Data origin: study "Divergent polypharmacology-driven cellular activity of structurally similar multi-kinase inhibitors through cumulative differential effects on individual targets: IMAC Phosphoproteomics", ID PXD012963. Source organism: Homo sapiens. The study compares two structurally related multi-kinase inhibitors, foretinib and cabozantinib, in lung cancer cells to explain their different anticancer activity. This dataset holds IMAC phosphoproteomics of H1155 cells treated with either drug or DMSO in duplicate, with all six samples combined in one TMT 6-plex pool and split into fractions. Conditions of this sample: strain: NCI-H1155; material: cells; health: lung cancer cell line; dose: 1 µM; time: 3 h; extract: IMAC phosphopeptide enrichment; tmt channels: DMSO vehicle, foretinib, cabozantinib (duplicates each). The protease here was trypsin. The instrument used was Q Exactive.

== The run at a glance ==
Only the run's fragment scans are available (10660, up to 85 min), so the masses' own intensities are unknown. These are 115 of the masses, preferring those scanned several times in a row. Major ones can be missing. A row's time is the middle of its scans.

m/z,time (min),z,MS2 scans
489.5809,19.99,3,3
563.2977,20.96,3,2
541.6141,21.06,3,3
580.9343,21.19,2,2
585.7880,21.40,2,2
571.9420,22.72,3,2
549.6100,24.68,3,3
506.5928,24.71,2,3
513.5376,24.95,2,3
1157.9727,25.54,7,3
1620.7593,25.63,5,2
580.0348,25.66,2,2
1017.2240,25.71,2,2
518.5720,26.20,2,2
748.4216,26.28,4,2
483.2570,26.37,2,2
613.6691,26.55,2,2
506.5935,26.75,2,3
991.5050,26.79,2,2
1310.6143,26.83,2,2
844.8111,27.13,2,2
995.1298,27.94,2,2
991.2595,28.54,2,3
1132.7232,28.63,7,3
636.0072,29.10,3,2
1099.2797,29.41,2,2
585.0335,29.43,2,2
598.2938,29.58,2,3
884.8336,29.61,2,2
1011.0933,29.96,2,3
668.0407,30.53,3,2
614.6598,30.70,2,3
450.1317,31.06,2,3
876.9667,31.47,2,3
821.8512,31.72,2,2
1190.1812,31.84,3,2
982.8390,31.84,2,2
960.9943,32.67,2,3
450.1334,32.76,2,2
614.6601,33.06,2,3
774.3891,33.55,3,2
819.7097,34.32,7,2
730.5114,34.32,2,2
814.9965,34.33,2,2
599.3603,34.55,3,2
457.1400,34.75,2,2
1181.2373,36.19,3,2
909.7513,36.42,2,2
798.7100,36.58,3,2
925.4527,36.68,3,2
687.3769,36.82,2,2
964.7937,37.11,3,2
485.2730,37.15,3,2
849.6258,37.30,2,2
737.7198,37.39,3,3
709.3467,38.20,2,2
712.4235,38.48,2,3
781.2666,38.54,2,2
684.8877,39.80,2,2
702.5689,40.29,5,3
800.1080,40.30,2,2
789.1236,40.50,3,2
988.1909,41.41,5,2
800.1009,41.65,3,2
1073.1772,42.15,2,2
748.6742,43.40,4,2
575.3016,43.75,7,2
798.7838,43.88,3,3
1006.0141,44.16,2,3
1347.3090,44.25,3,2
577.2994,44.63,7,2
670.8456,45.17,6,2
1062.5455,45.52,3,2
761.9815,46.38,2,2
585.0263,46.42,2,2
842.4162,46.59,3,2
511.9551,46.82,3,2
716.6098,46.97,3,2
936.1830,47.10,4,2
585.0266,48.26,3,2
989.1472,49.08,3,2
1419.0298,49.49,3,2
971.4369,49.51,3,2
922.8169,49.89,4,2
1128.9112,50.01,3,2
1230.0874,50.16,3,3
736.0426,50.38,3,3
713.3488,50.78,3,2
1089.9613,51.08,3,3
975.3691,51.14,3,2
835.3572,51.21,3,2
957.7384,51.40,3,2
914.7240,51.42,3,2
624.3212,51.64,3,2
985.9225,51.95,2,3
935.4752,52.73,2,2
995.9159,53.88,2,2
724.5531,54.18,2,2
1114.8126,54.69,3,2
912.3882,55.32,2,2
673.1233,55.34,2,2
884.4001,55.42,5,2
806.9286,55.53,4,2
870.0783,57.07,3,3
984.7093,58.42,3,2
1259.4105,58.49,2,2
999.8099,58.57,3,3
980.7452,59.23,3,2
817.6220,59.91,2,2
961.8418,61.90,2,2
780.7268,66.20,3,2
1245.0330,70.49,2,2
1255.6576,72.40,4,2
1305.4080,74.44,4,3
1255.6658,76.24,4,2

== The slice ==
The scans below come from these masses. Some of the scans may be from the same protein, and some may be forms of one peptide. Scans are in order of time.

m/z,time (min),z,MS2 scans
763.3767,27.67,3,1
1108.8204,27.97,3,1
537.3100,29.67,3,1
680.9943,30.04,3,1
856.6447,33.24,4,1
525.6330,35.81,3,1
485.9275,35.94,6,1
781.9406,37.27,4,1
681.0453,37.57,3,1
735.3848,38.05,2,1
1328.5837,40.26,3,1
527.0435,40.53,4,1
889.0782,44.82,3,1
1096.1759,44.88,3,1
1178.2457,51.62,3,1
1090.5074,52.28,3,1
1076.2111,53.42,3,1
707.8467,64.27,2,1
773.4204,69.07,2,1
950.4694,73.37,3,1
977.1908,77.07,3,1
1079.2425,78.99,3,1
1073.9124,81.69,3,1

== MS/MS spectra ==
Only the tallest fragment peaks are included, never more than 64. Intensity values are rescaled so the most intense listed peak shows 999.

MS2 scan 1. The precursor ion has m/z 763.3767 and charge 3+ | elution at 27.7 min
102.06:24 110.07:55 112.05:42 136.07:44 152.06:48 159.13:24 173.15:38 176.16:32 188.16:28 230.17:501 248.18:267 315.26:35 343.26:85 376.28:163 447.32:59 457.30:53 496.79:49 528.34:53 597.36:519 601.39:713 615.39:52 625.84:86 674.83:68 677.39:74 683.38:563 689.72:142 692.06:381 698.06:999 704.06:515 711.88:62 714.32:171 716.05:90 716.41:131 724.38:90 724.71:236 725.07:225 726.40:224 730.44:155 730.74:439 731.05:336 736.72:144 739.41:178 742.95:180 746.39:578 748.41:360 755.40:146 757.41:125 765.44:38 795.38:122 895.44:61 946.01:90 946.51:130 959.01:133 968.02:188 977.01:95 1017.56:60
Assigned peaks:
601.39: y4
597.36: b4-H3PO4
230.17: whole tag
748.41: y13-H3PO4 2+
376.28: y1
795.38: b13-H3PO4 2+
625.84: b10-H3PO4 2+
343.26: b1
674.83: b10 2+
711.88: b12-H3PO4 2+
447.32: y2
457.30: b2
528.34: b3
496.79: b8-H3PO4 2+
315.26: a1
102.06: imm E
Call: (tmt)-LNAS(ph)PAAREEATS(ph)PGAK(tmt)
Posterior probability: 95%
Also possible: none close
From: Transcription factor 20 (TCF20, Q9UGU0)

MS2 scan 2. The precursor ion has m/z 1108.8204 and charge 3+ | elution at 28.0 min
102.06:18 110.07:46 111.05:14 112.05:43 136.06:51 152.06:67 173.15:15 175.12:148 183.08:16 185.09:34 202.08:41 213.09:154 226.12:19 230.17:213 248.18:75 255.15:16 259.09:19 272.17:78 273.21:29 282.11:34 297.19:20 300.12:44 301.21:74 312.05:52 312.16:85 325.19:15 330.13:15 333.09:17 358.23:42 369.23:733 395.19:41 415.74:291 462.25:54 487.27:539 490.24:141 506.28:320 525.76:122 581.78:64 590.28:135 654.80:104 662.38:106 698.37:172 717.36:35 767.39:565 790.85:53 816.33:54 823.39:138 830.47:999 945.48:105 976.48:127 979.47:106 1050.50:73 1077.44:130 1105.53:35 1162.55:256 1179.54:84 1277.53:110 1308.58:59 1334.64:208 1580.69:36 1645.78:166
Assigned peaks:
830.47: y8
369.23: y3
767.39: b6-H3PO4
487.27: b3
506.28: y4
415.74: y8 2+
230.17: whole tag
698.37: b5
213.09: internal PD
175.12: y1
1077.44: b8
1277.53: b10
662.38: y6
979.47: b8-H3PO4
945.48: y9
312.16: internal PDV
1179.54: b10-H3PO4
272.17: y2
301.21: b1
1050.50: b9-H3PO4
1308.58: b11-H3PO4
462.25: internal PAGVH
110.07: imm H
300.12: internal SPD
358.23: b2
202.08: internal NS
1580.69: b14-H3PO4
282.11: internal SPD-H2O
185.09: internal SP
273.21: a1
259.09: internal EE
226.12: internal PAG
102.06: imm E
255.15: y2-NH3
325.19: internal PAGV
330.13: internal AEE
Call: [+229.1629]-AGEPNS[+79.9663]PDAEEANSPDVTAGC[+58.0055]DPAGVHPPR
Posterior probability: 90%
Also possible: none close
From: RNA cytosine C(5)-methyltransferase NSUN2 (NSUN2, Q08J23)

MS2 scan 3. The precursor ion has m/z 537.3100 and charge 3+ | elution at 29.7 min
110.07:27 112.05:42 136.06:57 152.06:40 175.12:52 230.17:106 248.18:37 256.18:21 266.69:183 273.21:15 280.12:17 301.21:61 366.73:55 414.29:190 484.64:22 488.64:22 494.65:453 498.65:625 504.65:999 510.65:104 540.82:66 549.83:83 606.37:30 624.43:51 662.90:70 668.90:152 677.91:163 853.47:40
Assigned peaks:
504.65: precursor-H3PO4 3+
414.29: b2
266.69: y2 2+
230.17: whole tag
549.83: y8-H3PO4 2+
301.21: b1
366.73: y4 2+
175.12: y1
624.43: b4
606.37: y9-H3PO4 2+
273.21: a1
Call: (tmt)-ALPLSS(ph)AEK(tmt)R
Posterior probability: 60%
Also possible: (tmt)-ALPLS(ph)SAEK(tmt)R, 35%
From: Endoribonuclease Dicer (DICER1, Q9UPY3)

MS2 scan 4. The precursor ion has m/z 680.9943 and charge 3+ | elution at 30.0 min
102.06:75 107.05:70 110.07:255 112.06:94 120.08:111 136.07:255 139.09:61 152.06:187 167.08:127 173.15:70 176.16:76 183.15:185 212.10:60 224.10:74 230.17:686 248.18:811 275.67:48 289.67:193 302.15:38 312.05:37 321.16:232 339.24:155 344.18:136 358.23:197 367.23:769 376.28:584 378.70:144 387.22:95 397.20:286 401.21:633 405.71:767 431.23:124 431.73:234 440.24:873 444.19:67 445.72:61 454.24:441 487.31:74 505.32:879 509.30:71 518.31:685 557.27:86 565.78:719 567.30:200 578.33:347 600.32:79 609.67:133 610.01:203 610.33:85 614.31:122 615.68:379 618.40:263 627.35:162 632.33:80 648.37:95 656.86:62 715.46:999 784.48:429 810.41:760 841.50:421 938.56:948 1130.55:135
Assigned peaks:
715.46: y4
938.56: y7-H3PO4
505.32: y2
367.23: b1
405.71: b5-H3PO4 2+
810.41: b5-H3PO4
230.17: whole tag
518.31: y8-H3PO4 2+
376.28: y1
454.24: b6-H3PO4 2+
784.48: y5-H3PO4
841.50: y6-H3PO4
578.33: b3
618.40: y3
110.07: imm H
567.30: y8 2+
358.23: y4 2+
289.67: b3 2+
339.24: a1
102.06: imm E
487.31: y2-H2O
212.10: internal PN
Call: (tmt)-HPNYS(ph)PPGS(ph)PIEK(tmt)
Posterior probability: 99%
Also possible: none close
From: Zinc finger transcription factor Trps1 (TRPS1, Q9UHF7)

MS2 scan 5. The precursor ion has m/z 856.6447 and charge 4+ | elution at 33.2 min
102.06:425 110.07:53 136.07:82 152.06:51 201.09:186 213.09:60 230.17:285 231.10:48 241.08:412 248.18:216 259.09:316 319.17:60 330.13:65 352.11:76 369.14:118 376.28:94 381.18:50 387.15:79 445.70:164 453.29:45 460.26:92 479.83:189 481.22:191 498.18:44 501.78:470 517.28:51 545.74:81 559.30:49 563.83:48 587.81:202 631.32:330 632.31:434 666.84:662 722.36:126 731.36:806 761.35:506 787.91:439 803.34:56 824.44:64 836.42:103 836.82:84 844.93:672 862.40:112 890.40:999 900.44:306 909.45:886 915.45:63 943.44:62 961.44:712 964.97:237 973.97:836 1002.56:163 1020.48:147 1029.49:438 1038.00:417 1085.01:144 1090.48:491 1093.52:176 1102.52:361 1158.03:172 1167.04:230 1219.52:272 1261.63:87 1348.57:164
Assigned peaks:
890.40: b6
909.45: y14 2+
973.97: y15 2+
731.36: y11 2+
961.44: b7
844.93: y13 2+
666.84: y10 2+
761.35: b5
1090.48: b8
501.78: y6 2+
787.91: y12 2+
1029.49: y16-NH3 2+
632.31: b4
102.06: imm E
1038.00: y16 2+
241.08: internal EE-H2O
1102.52: y17 2+
631.32: y9 2+
259.09: internal EE
900.44: y14-H2O 2+
230.17: whole tag
1219.52: b9
964.97: y15-H2O 2+
1167.04: y18 2+
587.81: y8 2+
201.09: internal EA
1093.52: y17-H2O 2+
1158.03: y18-H2O 2+
1348.57: b10
1002.56: y6
722.36: y11-H2O 2+
369.14: internal EEQ-H2O
862.40: a6
460.26: b2
387.15: internal EEQ
330.13: internal EEA
319.17: y3
517.28: b3
559.30: y7 2+
231.10: internal EE-CO
Call: (tmt)-TEGDEEAEEEQEENLEASGDYK(tmt)YSGR selected as M+1
Posterior probability: 99%
Also possible: none close
From: X-ray repair cross-complementing protein 6 (XRCC6, P12956)

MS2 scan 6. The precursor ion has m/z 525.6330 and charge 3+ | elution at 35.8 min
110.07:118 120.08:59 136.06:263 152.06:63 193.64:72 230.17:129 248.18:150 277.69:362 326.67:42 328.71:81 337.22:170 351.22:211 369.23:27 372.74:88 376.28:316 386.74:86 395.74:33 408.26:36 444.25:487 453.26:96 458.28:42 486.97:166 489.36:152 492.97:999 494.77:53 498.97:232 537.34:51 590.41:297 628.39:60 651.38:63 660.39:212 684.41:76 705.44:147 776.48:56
Assigned peaks:
492.97: precursor-H3PO4 3+
444.25: b6-H3PO4 2+
277.69: b3-H3PO4 2+
376.28: y1
590.41: y3
351.22: b4-H3PO4 2+
489.36: y2
705.44: y4
230.17: whole tag
386.74: b5-H3PO4 2+
193.64: b1 2+
120.08: imm F
776.48: y5
494.77: b7-H3PO4 2+
326.67: b3 2+
Call: (tmt)-RVS(ph)FADTIK(tmt)
Posterior probability: 99%
Also possible: none close
From: Outer kinetochore KNL1 complex subunit KNL1 (KNL1, Q8NG31)

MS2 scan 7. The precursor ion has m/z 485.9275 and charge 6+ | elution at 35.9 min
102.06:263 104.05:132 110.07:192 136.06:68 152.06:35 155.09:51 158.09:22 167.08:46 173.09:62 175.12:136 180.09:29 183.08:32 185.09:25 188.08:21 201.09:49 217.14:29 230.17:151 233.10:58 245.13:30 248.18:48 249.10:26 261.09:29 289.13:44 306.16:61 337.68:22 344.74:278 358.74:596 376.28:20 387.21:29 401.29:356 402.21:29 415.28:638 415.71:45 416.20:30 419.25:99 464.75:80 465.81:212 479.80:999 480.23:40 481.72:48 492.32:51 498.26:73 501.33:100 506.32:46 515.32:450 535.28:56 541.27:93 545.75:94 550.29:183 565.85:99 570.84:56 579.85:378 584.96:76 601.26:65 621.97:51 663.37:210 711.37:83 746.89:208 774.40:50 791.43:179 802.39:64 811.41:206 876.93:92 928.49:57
Assigned peaks:
479.80: b4 2+
415.28: b3 2+
358.74: b2 2+
515.32: b5 2+
579.85: b6 2+
102.06: imm E
663.37: y5
746.89: y12 2+
811.41: y13 2+
110.07: imm H
550.29: y4
791.43: y6
230.17: whole tag
175.12: y1
104.05: imm M
419.25: y3
541.27: y13 3+
876.93: y14 2+
711.37: y11 2+
464.75: y7 2+
584.96: y14 3+
498.26: y12 3+
173.09: internal EA-CO
306.16: y2
233.10: internal EM-CO
928.49: y7
570.84: b6-H2O 2+
774.40: y6-NH3
201.09: internal EA
506.32: b5-H2O 2+
289.13: y2-NH3
183.08: internal EA-H2O
245.13: internal LM
261.09: internal EM
217.14: internal LM-CO
158.09: y1-NH3
Call: (tmt)-EK(tmt)LEAEMEAARHEHQLMLMR
Posterior probability: 99%
Also possible: none close
From: Paraspeckle component 1 (PSPC1, Q8WXF1)

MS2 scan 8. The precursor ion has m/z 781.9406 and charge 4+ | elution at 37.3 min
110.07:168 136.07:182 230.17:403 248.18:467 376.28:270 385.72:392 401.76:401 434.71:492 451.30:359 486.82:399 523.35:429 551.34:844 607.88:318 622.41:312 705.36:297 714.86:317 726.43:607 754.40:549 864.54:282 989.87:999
Assigned peaks:
551.34: b6 2+
726.43: y8 2+
754.40: b14 3+
523.35: y2
230.17: whole tag
401.76: b3 2+
486.82: b5 2+
451.30: b4 2+
607.88: b7 2+
622.41: y3
864.54: y5
376.28: y1
Call: (tmt)-K(tmt)SQVAELNDDDK(tmt)DDEIVFK(tmt)
Posterior probability: 99%
Also possible: none close
From: MKI67 FHA domain-interacting nucleolar phosphoprotein (NIFK, Q9BYG3)

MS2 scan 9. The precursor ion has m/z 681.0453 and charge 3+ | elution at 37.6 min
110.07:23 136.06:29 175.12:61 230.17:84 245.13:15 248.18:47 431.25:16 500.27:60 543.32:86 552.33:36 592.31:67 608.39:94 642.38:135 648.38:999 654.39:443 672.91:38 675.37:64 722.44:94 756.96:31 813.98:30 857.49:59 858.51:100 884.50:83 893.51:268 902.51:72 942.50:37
Assigned peaks:
648.38: precursor-H3PO4 3+
858.51: y8
722.44: y11 2+
608.39: y9 2+
543.32: b6-H3PO4 2+
230.17: whole tag
592.31: b6 2+
675.37: precursor-NH3 3+
175.12: y1
500.27: b3-H3PO4
672.91: y10 2+
756.96: y12-H3PO4 2+
813.98: y13-H3PO4 2+
431.25: b2
245.13: y2-NH3
Call: (tmt)-SNS(ph)VEK(tmt)PVSSILSR
Posterior probability: 99%
Also possible: none close
From: Ena/VASP-like protein (EVL, Q9UI08)

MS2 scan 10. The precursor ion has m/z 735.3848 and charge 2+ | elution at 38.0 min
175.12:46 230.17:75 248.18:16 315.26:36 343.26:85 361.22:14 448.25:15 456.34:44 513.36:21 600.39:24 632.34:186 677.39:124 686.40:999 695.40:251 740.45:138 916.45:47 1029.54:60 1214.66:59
Assigned peaks:
686.40: precursor-H3PO4 2+
632.34: y6
740.45: b6-H3PO4
343.26: b1
230.17: whole tag
1029.54: y11-H3PO4
916.45: y10-H3PO4
175.12: y1
456.34: b2
315.26: a1
600.39: b4
513.36: b3
448.25: y4
361.22: y3
Call: (tmt)-LLGSAS(ph)PSSSVR
Posterior probability: 99%
Also possible: none close
From: Peripherin (PRPH, P41219)

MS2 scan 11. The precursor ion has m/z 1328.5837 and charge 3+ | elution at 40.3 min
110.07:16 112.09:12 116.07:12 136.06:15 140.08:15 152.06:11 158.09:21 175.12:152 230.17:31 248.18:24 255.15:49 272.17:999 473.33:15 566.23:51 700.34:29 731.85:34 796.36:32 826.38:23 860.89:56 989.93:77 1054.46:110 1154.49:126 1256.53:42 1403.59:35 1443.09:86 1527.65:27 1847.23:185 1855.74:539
Assigned peaks:
272.17: y2
175.12: y1
1154.49: b18 2+
1054.46: b16 2+
1443.09: b23 2+
989.93: b15 2+
860.89: b13 2+
255.15: y2-NH3
731.85: b11 2+
796.36: b12 2+
230.17: whole tag
700.34: y6
158.09: y1-NH3
110.07: imm H
112.09: imm R-NH3
Call: (tmt)-SSVMRENENGEEEEEEAEFGEEDLFHQQGDPR selected as M+2
Posterior probability: 90%
Also possible: none close
From: Lamin-B2 (LMNB2, Q03252)

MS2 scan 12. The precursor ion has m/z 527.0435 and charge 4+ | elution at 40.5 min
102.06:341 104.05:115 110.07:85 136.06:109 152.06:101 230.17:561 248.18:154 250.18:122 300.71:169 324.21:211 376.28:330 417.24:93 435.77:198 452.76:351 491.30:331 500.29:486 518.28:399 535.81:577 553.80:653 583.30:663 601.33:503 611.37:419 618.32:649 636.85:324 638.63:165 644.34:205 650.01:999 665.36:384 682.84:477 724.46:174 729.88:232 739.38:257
Assigned peaks:
553.80: y8 2+
618.32: y9 2+
535.81: b7 2+
230.17: whole tag
601.33: b8 2+
500.29: b6 2+
682.84: y10 2+
611.37: b3-NH3
518.28: y7 2+
665.36: b10 2+
452.76: y6 2+
102.06: imm E
491.30: y2
376.28: y1
636.85: b9 2+
739.38: y11 2+
729.88: b11 2+
324.21: y3 2+
435.77: b5 2+
724.46: b4-NH3
250.18: b2 2+
104.05: imm M
417.24: y5 2+
Call: (tmt)-IRELEEAMAGERDK(tmt)
Posterior probability: 99%
Also possible: none close
From: Lamin-B2 (LMNB2, Q03252)

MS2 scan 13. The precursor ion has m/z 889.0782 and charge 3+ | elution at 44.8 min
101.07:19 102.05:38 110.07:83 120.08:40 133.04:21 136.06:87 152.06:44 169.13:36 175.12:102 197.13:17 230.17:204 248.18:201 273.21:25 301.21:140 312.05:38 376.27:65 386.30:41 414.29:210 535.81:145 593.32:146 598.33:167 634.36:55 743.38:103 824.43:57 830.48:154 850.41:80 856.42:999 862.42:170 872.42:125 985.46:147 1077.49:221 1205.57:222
Assigned peaks:
856.42: precursor-H3PO4 3+
1077.49: y16-H3PO4 2+
414.29: b2
230.17: whole tag
598.33: y4
985.46: b14-H3PO4 2+
593.32: y7 2+
535.81: y6 2+
301.21: b1
872.42: y12 2+
743.38: y10 2+
175.12: y1
824.43: b6-H3PO4
386.30: a2
120.08: imm F
102.05: imm E
273.21: a1
101.07: imm Q
Call: (tmt)-ALPS(ph)EDEEGQDDK(tmt)DFYLR
Posterior probability: 90%
Also possible: none close
From: Nesprin-1 (SYNE1, Q8NF91)

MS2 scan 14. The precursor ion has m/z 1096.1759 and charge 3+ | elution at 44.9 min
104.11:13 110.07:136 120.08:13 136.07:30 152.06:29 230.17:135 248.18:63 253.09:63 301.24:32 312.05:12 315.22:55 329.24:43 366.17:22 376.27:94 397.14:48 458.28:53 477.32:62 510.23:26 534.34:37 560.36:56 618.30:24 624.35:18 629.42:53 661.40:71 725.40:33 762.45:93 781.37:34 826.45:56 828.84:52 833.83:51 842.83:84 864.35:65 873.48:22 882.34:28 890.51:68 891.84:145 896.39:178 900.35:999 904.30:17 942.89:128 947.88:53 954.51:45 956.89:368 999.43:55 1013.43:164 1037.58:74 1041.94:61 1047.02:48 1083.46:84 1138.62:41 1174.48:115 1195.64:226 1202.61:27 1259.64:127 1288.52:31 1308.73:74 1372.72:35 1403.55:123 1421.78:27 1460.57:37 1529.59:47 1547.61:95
Assigned peaks:
1195.64: y9-CH4SO
891.84: b13-H2O 2+
110.07: imm H
230.17: whole tag
1259.64: y9
376.27: y1
762.45: y5-CH4SO
1037.58: y7-CH4SO
1308.73: y10-CH4SO
661.40: y4-CH4SO
890.51: y6-CH4SO
477.32: y2
826.45: y5
560.36: y3-CH4SO
458.28: b2
954.51: y6
329.24: b1
1138.62: y8-CH4SO
1372.72: y10
725.40: y4
301.24: a1
1202.61: y8
624.35: y3
120.08: imm F
Call: [+229.1629]-VEC[+58.0055]YDYDNDGSHDLIGTFQTTM[+15.9949]TK[+229.1629] selected as M+1
Posterior probability: 75%
Also possible: [+229.1629]-VEC[+58.0055]YDYDN[+0.9840]DGSHDLIGTFQTTM[+15.9949]TK[+229.1629], 10%
From: Copine-3 (CPNE3, O75131)

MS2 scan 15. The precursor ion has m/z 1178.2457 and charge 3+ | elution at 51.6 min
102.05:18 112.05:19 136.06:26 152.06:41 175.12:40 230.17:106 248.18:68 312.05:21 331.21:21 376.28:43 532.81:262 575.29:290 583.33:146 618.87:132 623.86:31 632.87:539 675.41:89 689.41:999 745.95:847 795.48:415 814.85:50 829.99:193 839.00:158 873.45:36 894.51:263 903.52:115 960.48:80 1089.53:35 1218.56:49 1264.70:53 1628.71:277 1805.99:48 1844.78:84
Assigned peaks:
689.41: b8 2+
745.95: b9 2+
632.87: b7 2+
795.48: b10 2+
575.29: y5
1628.71: y15-H3PO4
894.51: b12-H2O 2+
532.81: b5 2+
829.99: b11-H2O 2+
839.00: b11 2+
583.33: b6 2+
903.52: b12 2+
230.17: whole tag
1844.78: y17-H3PO4
960.48: y9
814.85: y15-H3PO4 2+
175.12: y1
1089.53: y10
623.86: b7-H2O 2+
331.21: b1
102.05: imm E
Call: (tmt)-TFNK(tmt)DTVIIVSEPS(ph)EDEESQGLPTMAR selected as M+1
Posterior probability: 98%
Also possible: none close
From: SWI/SNF-related matrix-associated actin-dependent regulator of chromatin subfamily A containing DEAD/H box 1 (SMARCAD1, Q9H4L7)

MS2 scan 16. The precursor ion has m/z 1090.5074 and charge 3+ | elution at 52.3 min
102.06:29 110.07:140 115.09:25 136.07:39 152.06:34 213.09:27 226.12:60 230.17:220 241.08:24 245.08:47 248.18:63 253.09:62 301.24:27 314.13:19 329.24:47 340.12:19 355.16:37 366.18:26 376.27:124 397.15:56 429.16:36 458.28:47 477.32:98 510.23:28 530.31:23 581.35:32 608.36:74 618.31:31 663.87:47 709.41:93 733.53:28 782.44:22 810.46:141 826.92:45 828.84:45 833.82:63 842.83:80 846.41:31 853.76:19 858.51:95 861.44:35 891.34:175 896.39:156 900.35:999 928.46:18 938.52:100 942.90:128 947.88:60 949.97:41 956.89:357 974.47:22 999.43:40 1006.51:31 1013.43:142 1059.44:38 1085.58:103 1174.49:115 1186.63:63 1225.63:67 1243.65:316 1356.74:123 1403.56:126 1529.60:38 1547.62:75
Assigned peaks:
1243.65: y9
230.17: whole tag
810.46: y5
110.07: imm H
376.27: y1
1356.74: y10
1085.58: y7
938.52: y6
477.32: y2
709.41: y4
608.36: y3
1225.63: y9-H2O
1186.63: y8
397.15: internal DGSH
458.28: b2
329.24: b1
102.06: imm E
301.24: a1
366.18: internal HDL
340.12: internal SHD
Call: [+229.1629]-VEC[+58.0055]YDYDNDGSHDLIGTFQTTMTK[+229.1629]
Posterior probability: 90%
Also possible: none close
From: Copine-3 (CPNE3, O75131)

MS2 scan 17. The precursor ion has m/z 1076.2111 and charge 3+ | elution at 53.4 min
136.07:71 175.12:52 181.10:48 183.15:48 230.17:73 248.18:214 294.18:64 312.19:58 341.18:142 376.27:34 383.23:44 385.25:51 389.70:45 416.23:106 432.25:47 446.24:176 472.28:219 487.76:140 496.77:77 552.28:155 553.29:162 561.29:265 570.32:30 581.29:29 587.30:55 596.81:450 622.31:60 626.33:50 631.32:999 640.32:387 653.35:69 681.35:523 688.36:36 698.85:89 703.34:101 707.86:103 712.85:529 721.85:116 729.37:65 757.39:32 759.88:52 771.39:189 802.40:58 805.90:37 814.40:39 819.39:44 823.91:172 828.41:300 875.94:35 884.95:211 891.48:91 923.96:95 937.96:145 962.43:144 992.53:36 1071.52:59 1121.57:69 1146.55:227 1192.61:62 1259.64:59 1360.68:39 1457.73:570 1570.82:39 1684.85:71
Assigned peaks:
631.32: b10-H2O 2+
712.85: b11-H2O 2+
681.35: b4
596.81: b9 2+
640.32: b10 2+
828.41: b13 2+
561.29: b8 2+
472.28: y4
884.95: b14 2+
771.39: b12 2+
446.24: b6 2+
553.29: b3
552.28: b8-H2O 2+
341.18: b4 2+
487.76: b7-H2O 2+
721.85: b11 2+
416.23: b2
891.48: b6
496.77: b7 2+
230.17: whole tag
136.07: imm Y
653.35: a4
1121.57: b8
294.18: internal PLT-H2O
1192.61: b9
802.40: y7
312.19: internal PLT
175.12: y1
385.25: y3
389.70: b5 2+
383.23: internal PTIA
992.53: b7
688.36: y6
875.94: b14-H2O 2+
Call: [+229.1629]-ADHQPLTEASYVNLPTIALC[+58.0055]NTDSPLR
Posterior probability: 90%
Also possible: none close
From: Small ribosomal subunit protein uS2B (RPSA2, A0A8I5KQE6) (or a close relative)

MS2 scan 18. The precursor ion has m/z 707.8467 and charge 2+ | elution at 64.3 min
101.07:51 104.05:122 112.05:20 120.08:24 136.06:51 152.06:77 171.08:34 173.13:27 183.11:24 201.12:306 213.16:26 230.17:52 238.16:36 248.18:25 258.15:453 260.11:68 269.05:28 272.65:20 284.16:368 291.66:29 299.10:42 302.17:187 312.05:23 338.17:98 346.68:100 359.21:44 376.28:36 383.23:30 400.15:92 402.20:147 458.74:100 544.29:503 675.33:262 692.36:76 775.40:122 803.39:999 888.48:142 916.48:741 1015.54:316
Assigned peaks:
803.39: b5
916.48: b6
544.29: b3
1015.54: b7
201.12: y2-H3PO4
675.33: b4
302.17: y3-H3PO4
888.48: a6
104.05: imm M
775.40: a5
400.15: y3
260.11: internal QM
230.17: whole tag
101.07: imm Q
359.21: b1
299.10: y2
269.05: internal TS(ph)
213.16: internal LV
Call: (tmt)-EGQMQLVTS(ph)L
Posterior probability: 99%
Also possible: none close
From: Adhesion G protein-coupled receptor L2 (ADGRL2, O95490)

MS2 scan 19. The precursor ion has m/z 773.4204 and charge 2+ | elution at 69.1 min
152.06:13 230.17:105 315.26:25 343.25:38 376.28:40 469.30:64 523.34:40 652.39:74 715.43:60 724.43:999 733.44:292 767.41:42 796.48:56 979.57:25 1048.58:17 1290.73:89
Assigned peaks:
724.43: precursor-H3PO4 2+
230.17: whole tag
652.39: y3
469.30: b3-H3PO4
796.48: b6-H3PO4
767.41: y4
376.28: y1
523.34: y2
343.25: b1
979.57: y6
315.26: a1
1048.58: y7-H3PO4
Call: (tmt)-LGS(ph)LVDEFK(tmt)
Posterior probability: 99%
Also possible: none close
From: X-ray repair cross-complementing protein 6 (XRCC6, P12956)

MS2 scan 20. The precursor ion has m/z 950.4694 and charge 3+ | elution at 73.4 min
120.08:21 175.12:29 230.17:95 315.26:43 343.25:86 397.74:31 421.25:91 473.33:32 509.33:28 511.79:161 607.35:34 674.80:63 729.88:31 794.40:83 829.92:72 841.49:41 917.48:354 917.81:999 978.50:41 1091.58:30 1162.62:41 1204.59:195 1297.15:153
Assigned peaks:
511.79: b7-H3PO4 2+
230.17: whole tag
343.25: b1
794.40: b12-H3PO4 2+
829.92: b13-H3PO4 2+
315.26: a1
978.50: y8
1162.62: y10
607.35: y5
397.74: b5-H3PO4 2+
729.88: b11-H3PO4 2+
1091.58: y9
175.12: y1
509.33: b3-H3PO4
120.08: imm F
Call: (tmt)-LPS(ph)ERLDFSMAEALNQEFLATR selected as M+2
Posterior probability: 90%
Also possible: none close
From: Peripherin (PRPH, P41219)

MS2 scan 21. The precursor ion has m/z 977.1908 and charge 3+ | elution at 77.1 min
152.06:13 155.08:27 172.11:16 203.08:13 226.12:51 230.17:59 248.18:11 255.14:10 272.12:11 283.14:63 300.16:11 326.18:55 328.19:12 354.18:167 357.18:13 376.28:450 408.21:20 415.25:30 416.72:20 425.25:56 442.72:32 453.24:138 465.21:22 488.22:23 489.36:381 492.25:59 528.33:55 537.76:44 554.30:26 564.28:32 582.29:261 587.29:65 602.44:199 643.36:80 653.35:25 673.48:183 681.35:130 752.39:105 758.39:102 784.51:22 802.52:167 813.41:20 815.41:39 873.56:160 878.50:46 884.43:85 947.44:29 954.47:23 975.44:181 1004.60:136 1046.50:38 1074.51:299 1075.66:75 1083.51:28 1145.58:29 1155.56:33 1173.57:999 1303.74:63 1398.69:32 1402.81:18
Assigned peaks:
376.28: y1
489.36: y2
602.44: y3
673.48: y4
354.18: internal PGAGA
802.52: y5
873.56: y6
453.24: internal PGAGAV
1004.60: y7
758.39: b5
643.36: b4
283.14: internal PGAG
1303.74: y10
230.17: whole tag
528.33: b3
226.12: internal PGA
878.50: y16 2+
815.41: b6
415.25: b2
784.51: y5-H2O
1402.81: y11
357.18: internal GAVE
328.19: internal VEV
300.16: internal AID
272.12: internal AEA
Call: [+229.1629]-NAIDDGC[+58.0055]VVPGAGAVEVAMAEALIK[+229.1629]
Posterior probability: 90%
Also possible: none close
From: T-complex protein 1 subunit zeta (CCT6A, P40227)

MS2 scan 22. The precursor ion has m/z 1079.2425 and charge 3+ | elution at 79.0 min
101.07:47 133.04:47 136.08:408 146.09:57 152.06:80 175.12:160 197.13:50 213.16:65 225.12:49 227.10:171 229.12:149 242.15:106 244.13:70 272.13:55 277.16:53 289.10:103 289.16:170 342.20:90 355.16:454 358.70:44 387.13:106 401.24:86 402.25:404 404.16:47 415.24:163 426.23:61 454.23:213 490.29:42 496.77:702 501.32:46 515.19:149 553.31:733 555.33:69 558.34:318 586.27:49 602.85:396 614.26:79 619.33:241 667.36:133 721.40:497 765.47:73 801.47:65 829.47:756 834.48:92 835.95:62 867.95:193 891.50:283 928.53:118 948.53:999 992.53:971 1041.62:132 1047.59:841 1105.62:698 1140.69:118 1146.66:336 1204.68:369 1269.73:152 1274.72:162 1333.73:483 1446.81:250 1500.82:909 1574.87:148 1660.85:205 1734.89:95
Assigned peaks:
948.53: y9
992.53: b6
1500.82: y14
1047.59: y10
829.47: b5
1105.62: b7
721.40: y6
1333.73: b9
355.16: internal PEQ
136.08: imm Y
402.25: y3
1204.68: b8
1146.66: y11
558.34: y5
891.50: y8
1446.81: b10
619.33: b3
454.23: internal PEQV
227.10: internal EP
289.16: y2
1274.72: y12
175.12: y1
1269.73: b9-CH4SO
229.12: internal VE
1574.87: b11
1041.62: b7-CH4SO
1140.69: b8-CH4SO
928.53: b6-CH4SO
242.15: internal IQ
387.13: internal QC[+58.0055]P
834.48: y7
342.20: internal LVE
765.47: b5-CH4SO
555.33: b3-CH4SO
801.47: a5
213.16: internal LV
272.13: y2-NH3
277.16: internal IY
101.07: imm Q
501.32: y4
490.29: b2
Call: [+229.1629]-LM[+15.9949]EPIYLVEIQC[+58.0055]PEQVVGGIYGVLNR
Posterior probability: 90%
Also possible: none close
From: Elongation factor 2 (EEF2, P13639)

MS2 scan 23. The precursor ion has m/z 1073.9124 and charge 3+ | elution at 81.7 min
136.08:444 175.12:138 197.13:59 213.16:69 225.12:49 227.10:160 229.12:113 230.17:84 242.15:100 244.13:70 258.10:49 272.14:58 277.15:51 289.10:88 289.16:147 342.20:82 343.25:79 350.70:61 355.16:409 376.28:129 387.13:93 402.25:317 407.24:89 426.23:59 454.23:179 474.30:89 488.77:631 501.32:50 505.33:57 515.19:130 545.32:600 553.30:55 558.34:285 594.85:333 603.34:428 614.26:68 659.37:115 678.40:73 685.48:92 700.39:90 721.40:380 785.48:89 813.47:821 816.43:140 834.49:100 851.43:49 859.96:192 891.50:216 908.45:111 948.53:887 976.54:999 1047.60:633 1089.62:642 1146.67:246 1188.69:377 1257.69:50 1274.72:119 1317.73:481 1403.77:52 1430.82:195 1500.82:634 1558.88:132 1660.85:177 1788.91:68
Relative to scan 22, this peptide measures about 15.99 Da lighter. Recurring here: scan 22's y6, y7, y8, y9, y10, y11, y12 and y14. Shifted by that mass: that scan's b2 to 474.30, b3 to 603.34, b5 to 813.47, b6 to 976.54, b7 to 1089.62.
Assigned peaks:
976.54: b6
948.53: y9
813.47: b5
1089.62: b7
1500.82: y14
1047.60: y10
1317.73: b9
136.08: imm Y
603.34: b3
355.16: internal PEQ
721.40: y6
1188.69: b8
402.25: y3
558.34: y5
1146.67: y11
891.50: y8
1430.82: b10
454.23: internal PEQV
227.10: internal EP
289.16: y2
175.12: y1
1558.88: b11
1274.72: y12
229.12: internal VE
834.49: y7
242.15: internal IQ
387.13: internal QC[+58.0055]P
700.39: b4
474.30: b2
785.48: a5
230.17: whole tag
342.20: internal LVE
343.25: b1
213.16: internal LV
272.14: y2-NH3
553.30: internal PEQVV
1403.77: y13
277.15: internal IY
501.32: y4
1257.69: y12-NH3
Call: [+229.1629]-LMEPIYLVEIQC[+58.0055]PEQVVGGIYGVLNR
Posterior probability: 90%
Also possible: none close
From: Elongation factor 2 (EEF2, P13639)

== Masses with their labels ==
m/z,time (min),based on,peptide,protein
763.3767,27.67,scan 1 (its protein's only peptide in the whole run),(tmt)-LNAS(ph)PAAREEATS(ph)PGAK(tmt),TCF20 (rests on one peptide)
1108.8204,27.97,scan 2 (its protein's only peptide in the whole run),[+229.1629]-AGEPNS[+79.9663]PDAEEANSPDVTAGC[+58.0055]DPAGVHPPR,NSUN2 (rests on one peptide)
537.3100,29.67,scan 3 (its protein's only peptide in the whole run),(tmt)-ALPLSS(ph)AEK(tmt)R (site uncertain),DICER1 (rests on one peptide)
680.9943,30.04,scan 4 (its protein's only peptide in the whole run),(tmt)-HPNYS(ph)PPGS(ph)PIEK(tmt),TRPS1 (rests on one peptide)
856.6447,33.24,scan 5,(tmt)-TEGDEEAEEEQEENLEASGDYK(tmt)YSGR selected as M+1,XRCC6
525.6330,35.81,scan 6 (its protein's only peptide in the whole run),(tmt)-RVS(ph)FADTIK(tmt),KNL1 (rests on one peptide)
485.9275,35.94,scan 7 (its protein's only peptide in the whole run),(tmt)-EK(tmt)LEAEMEAARHEHQLMLMR,PSPC1 (rests on one peptide)
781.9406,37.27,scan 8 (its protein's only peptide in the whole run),(tmt)-K(tmt)SQVAELNDDDK(tmt)DDEIVFK(tmt),NIFK (rests on one peptide)
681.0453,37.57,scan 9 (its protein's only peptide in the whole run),(tmt)-SNS(ph)VEK(tmt)PVSSILSR,EVL (rests on one peptide)
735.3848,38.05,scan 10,(tmt)-LLGSAS(ph)PSSSVR,PRPH
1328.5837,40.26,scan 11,(tmt)-SSVMRENENGEEEEEEAEFGEEDLFHQQGDPR selected as M+2,LMNB2
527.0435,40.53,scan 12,(tmt)-IRELEEAMAGERDK(tmt),LMNB2
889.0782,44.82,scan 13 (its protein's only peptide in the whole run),(tmt)-ALPS(ph)EDEEGQDDK(tmt)DFYLR,SYNE1 (rests on one peptide)
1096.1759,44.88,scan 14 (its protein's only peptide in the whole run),[+229.1629]-VEC[+58.0055]YDYDNDGSHDLIGTFQTTM[+15.9949]TK[+229.1629] selected as M+1 (uncertain),CPNE3 (rests on one peptide)
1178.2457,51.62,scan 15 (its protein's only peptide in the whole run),(tmt)-TFNK(tmt)DTVIIVSEPS(ph)EDEESQGLPTMAR selected as M+1,SMARCAD1 (rests on one peptide)
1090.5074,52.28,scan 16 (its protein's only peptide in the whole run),[+229.1629]-VEC[+58.0055]YDYDNDGSHDLIGTFQTTMTK[+229.1629],CPNE3 (rests on one peptide)
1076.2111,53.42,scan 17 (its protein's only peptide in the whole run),[+229.1629]-ADHQPLTEASYVNLPTIALC[+58.0055]NTDSPLR,RPSA2 (or a close relative) (rests on one peptide)
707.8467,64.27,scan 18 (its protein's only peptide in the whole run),(tmt)-EGQMQLVTS(ph)L,ADGRL2 (rests on one peptide)
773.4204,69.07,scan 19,(tmt)-LGS(ph)LVDEFK(tmt),XRCC6
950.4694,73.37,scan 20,(tmt)-LPS(ph)ERLDFSMAEALNQEFLATR selected as M+2,PRPH
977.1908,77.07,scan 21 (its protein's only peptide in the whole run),[+229.1629]-NAIDDGC[+58.0055]VVPGAGAVEVAMAEALIK[+229.1629],CCT6A (rests on one peptide)
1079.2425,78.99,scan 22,[+229.1629]-LM[+15.9949]EPIYLVEIQC[+58.0055]PEQVVGGIYGVLNR,EEF2
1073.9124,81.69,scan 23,[+229.1629]-LMEPIYLVEIQC[+58.0055]PEQVVGGIYGVLNR,EEF2

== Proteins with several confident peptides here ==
- Scans 5 and 19: 2 peptides of X-ray repair cross-complementing protein 6 (XRCC6, P12956). These scans cover residues 10-35 and 518-526 of its 609 residues.
- Scans 10 and 20: 2 peptides of Peripherin (PRPH, P41219). These scans cover residues 45-56 and 73-94 of its 470 residues.
- Scans 11 and 12: 2 peptides of Lamin-B2 (LMNB2, Q03252). These scans cover residues 335-348 and 580-611 of its 620 residues.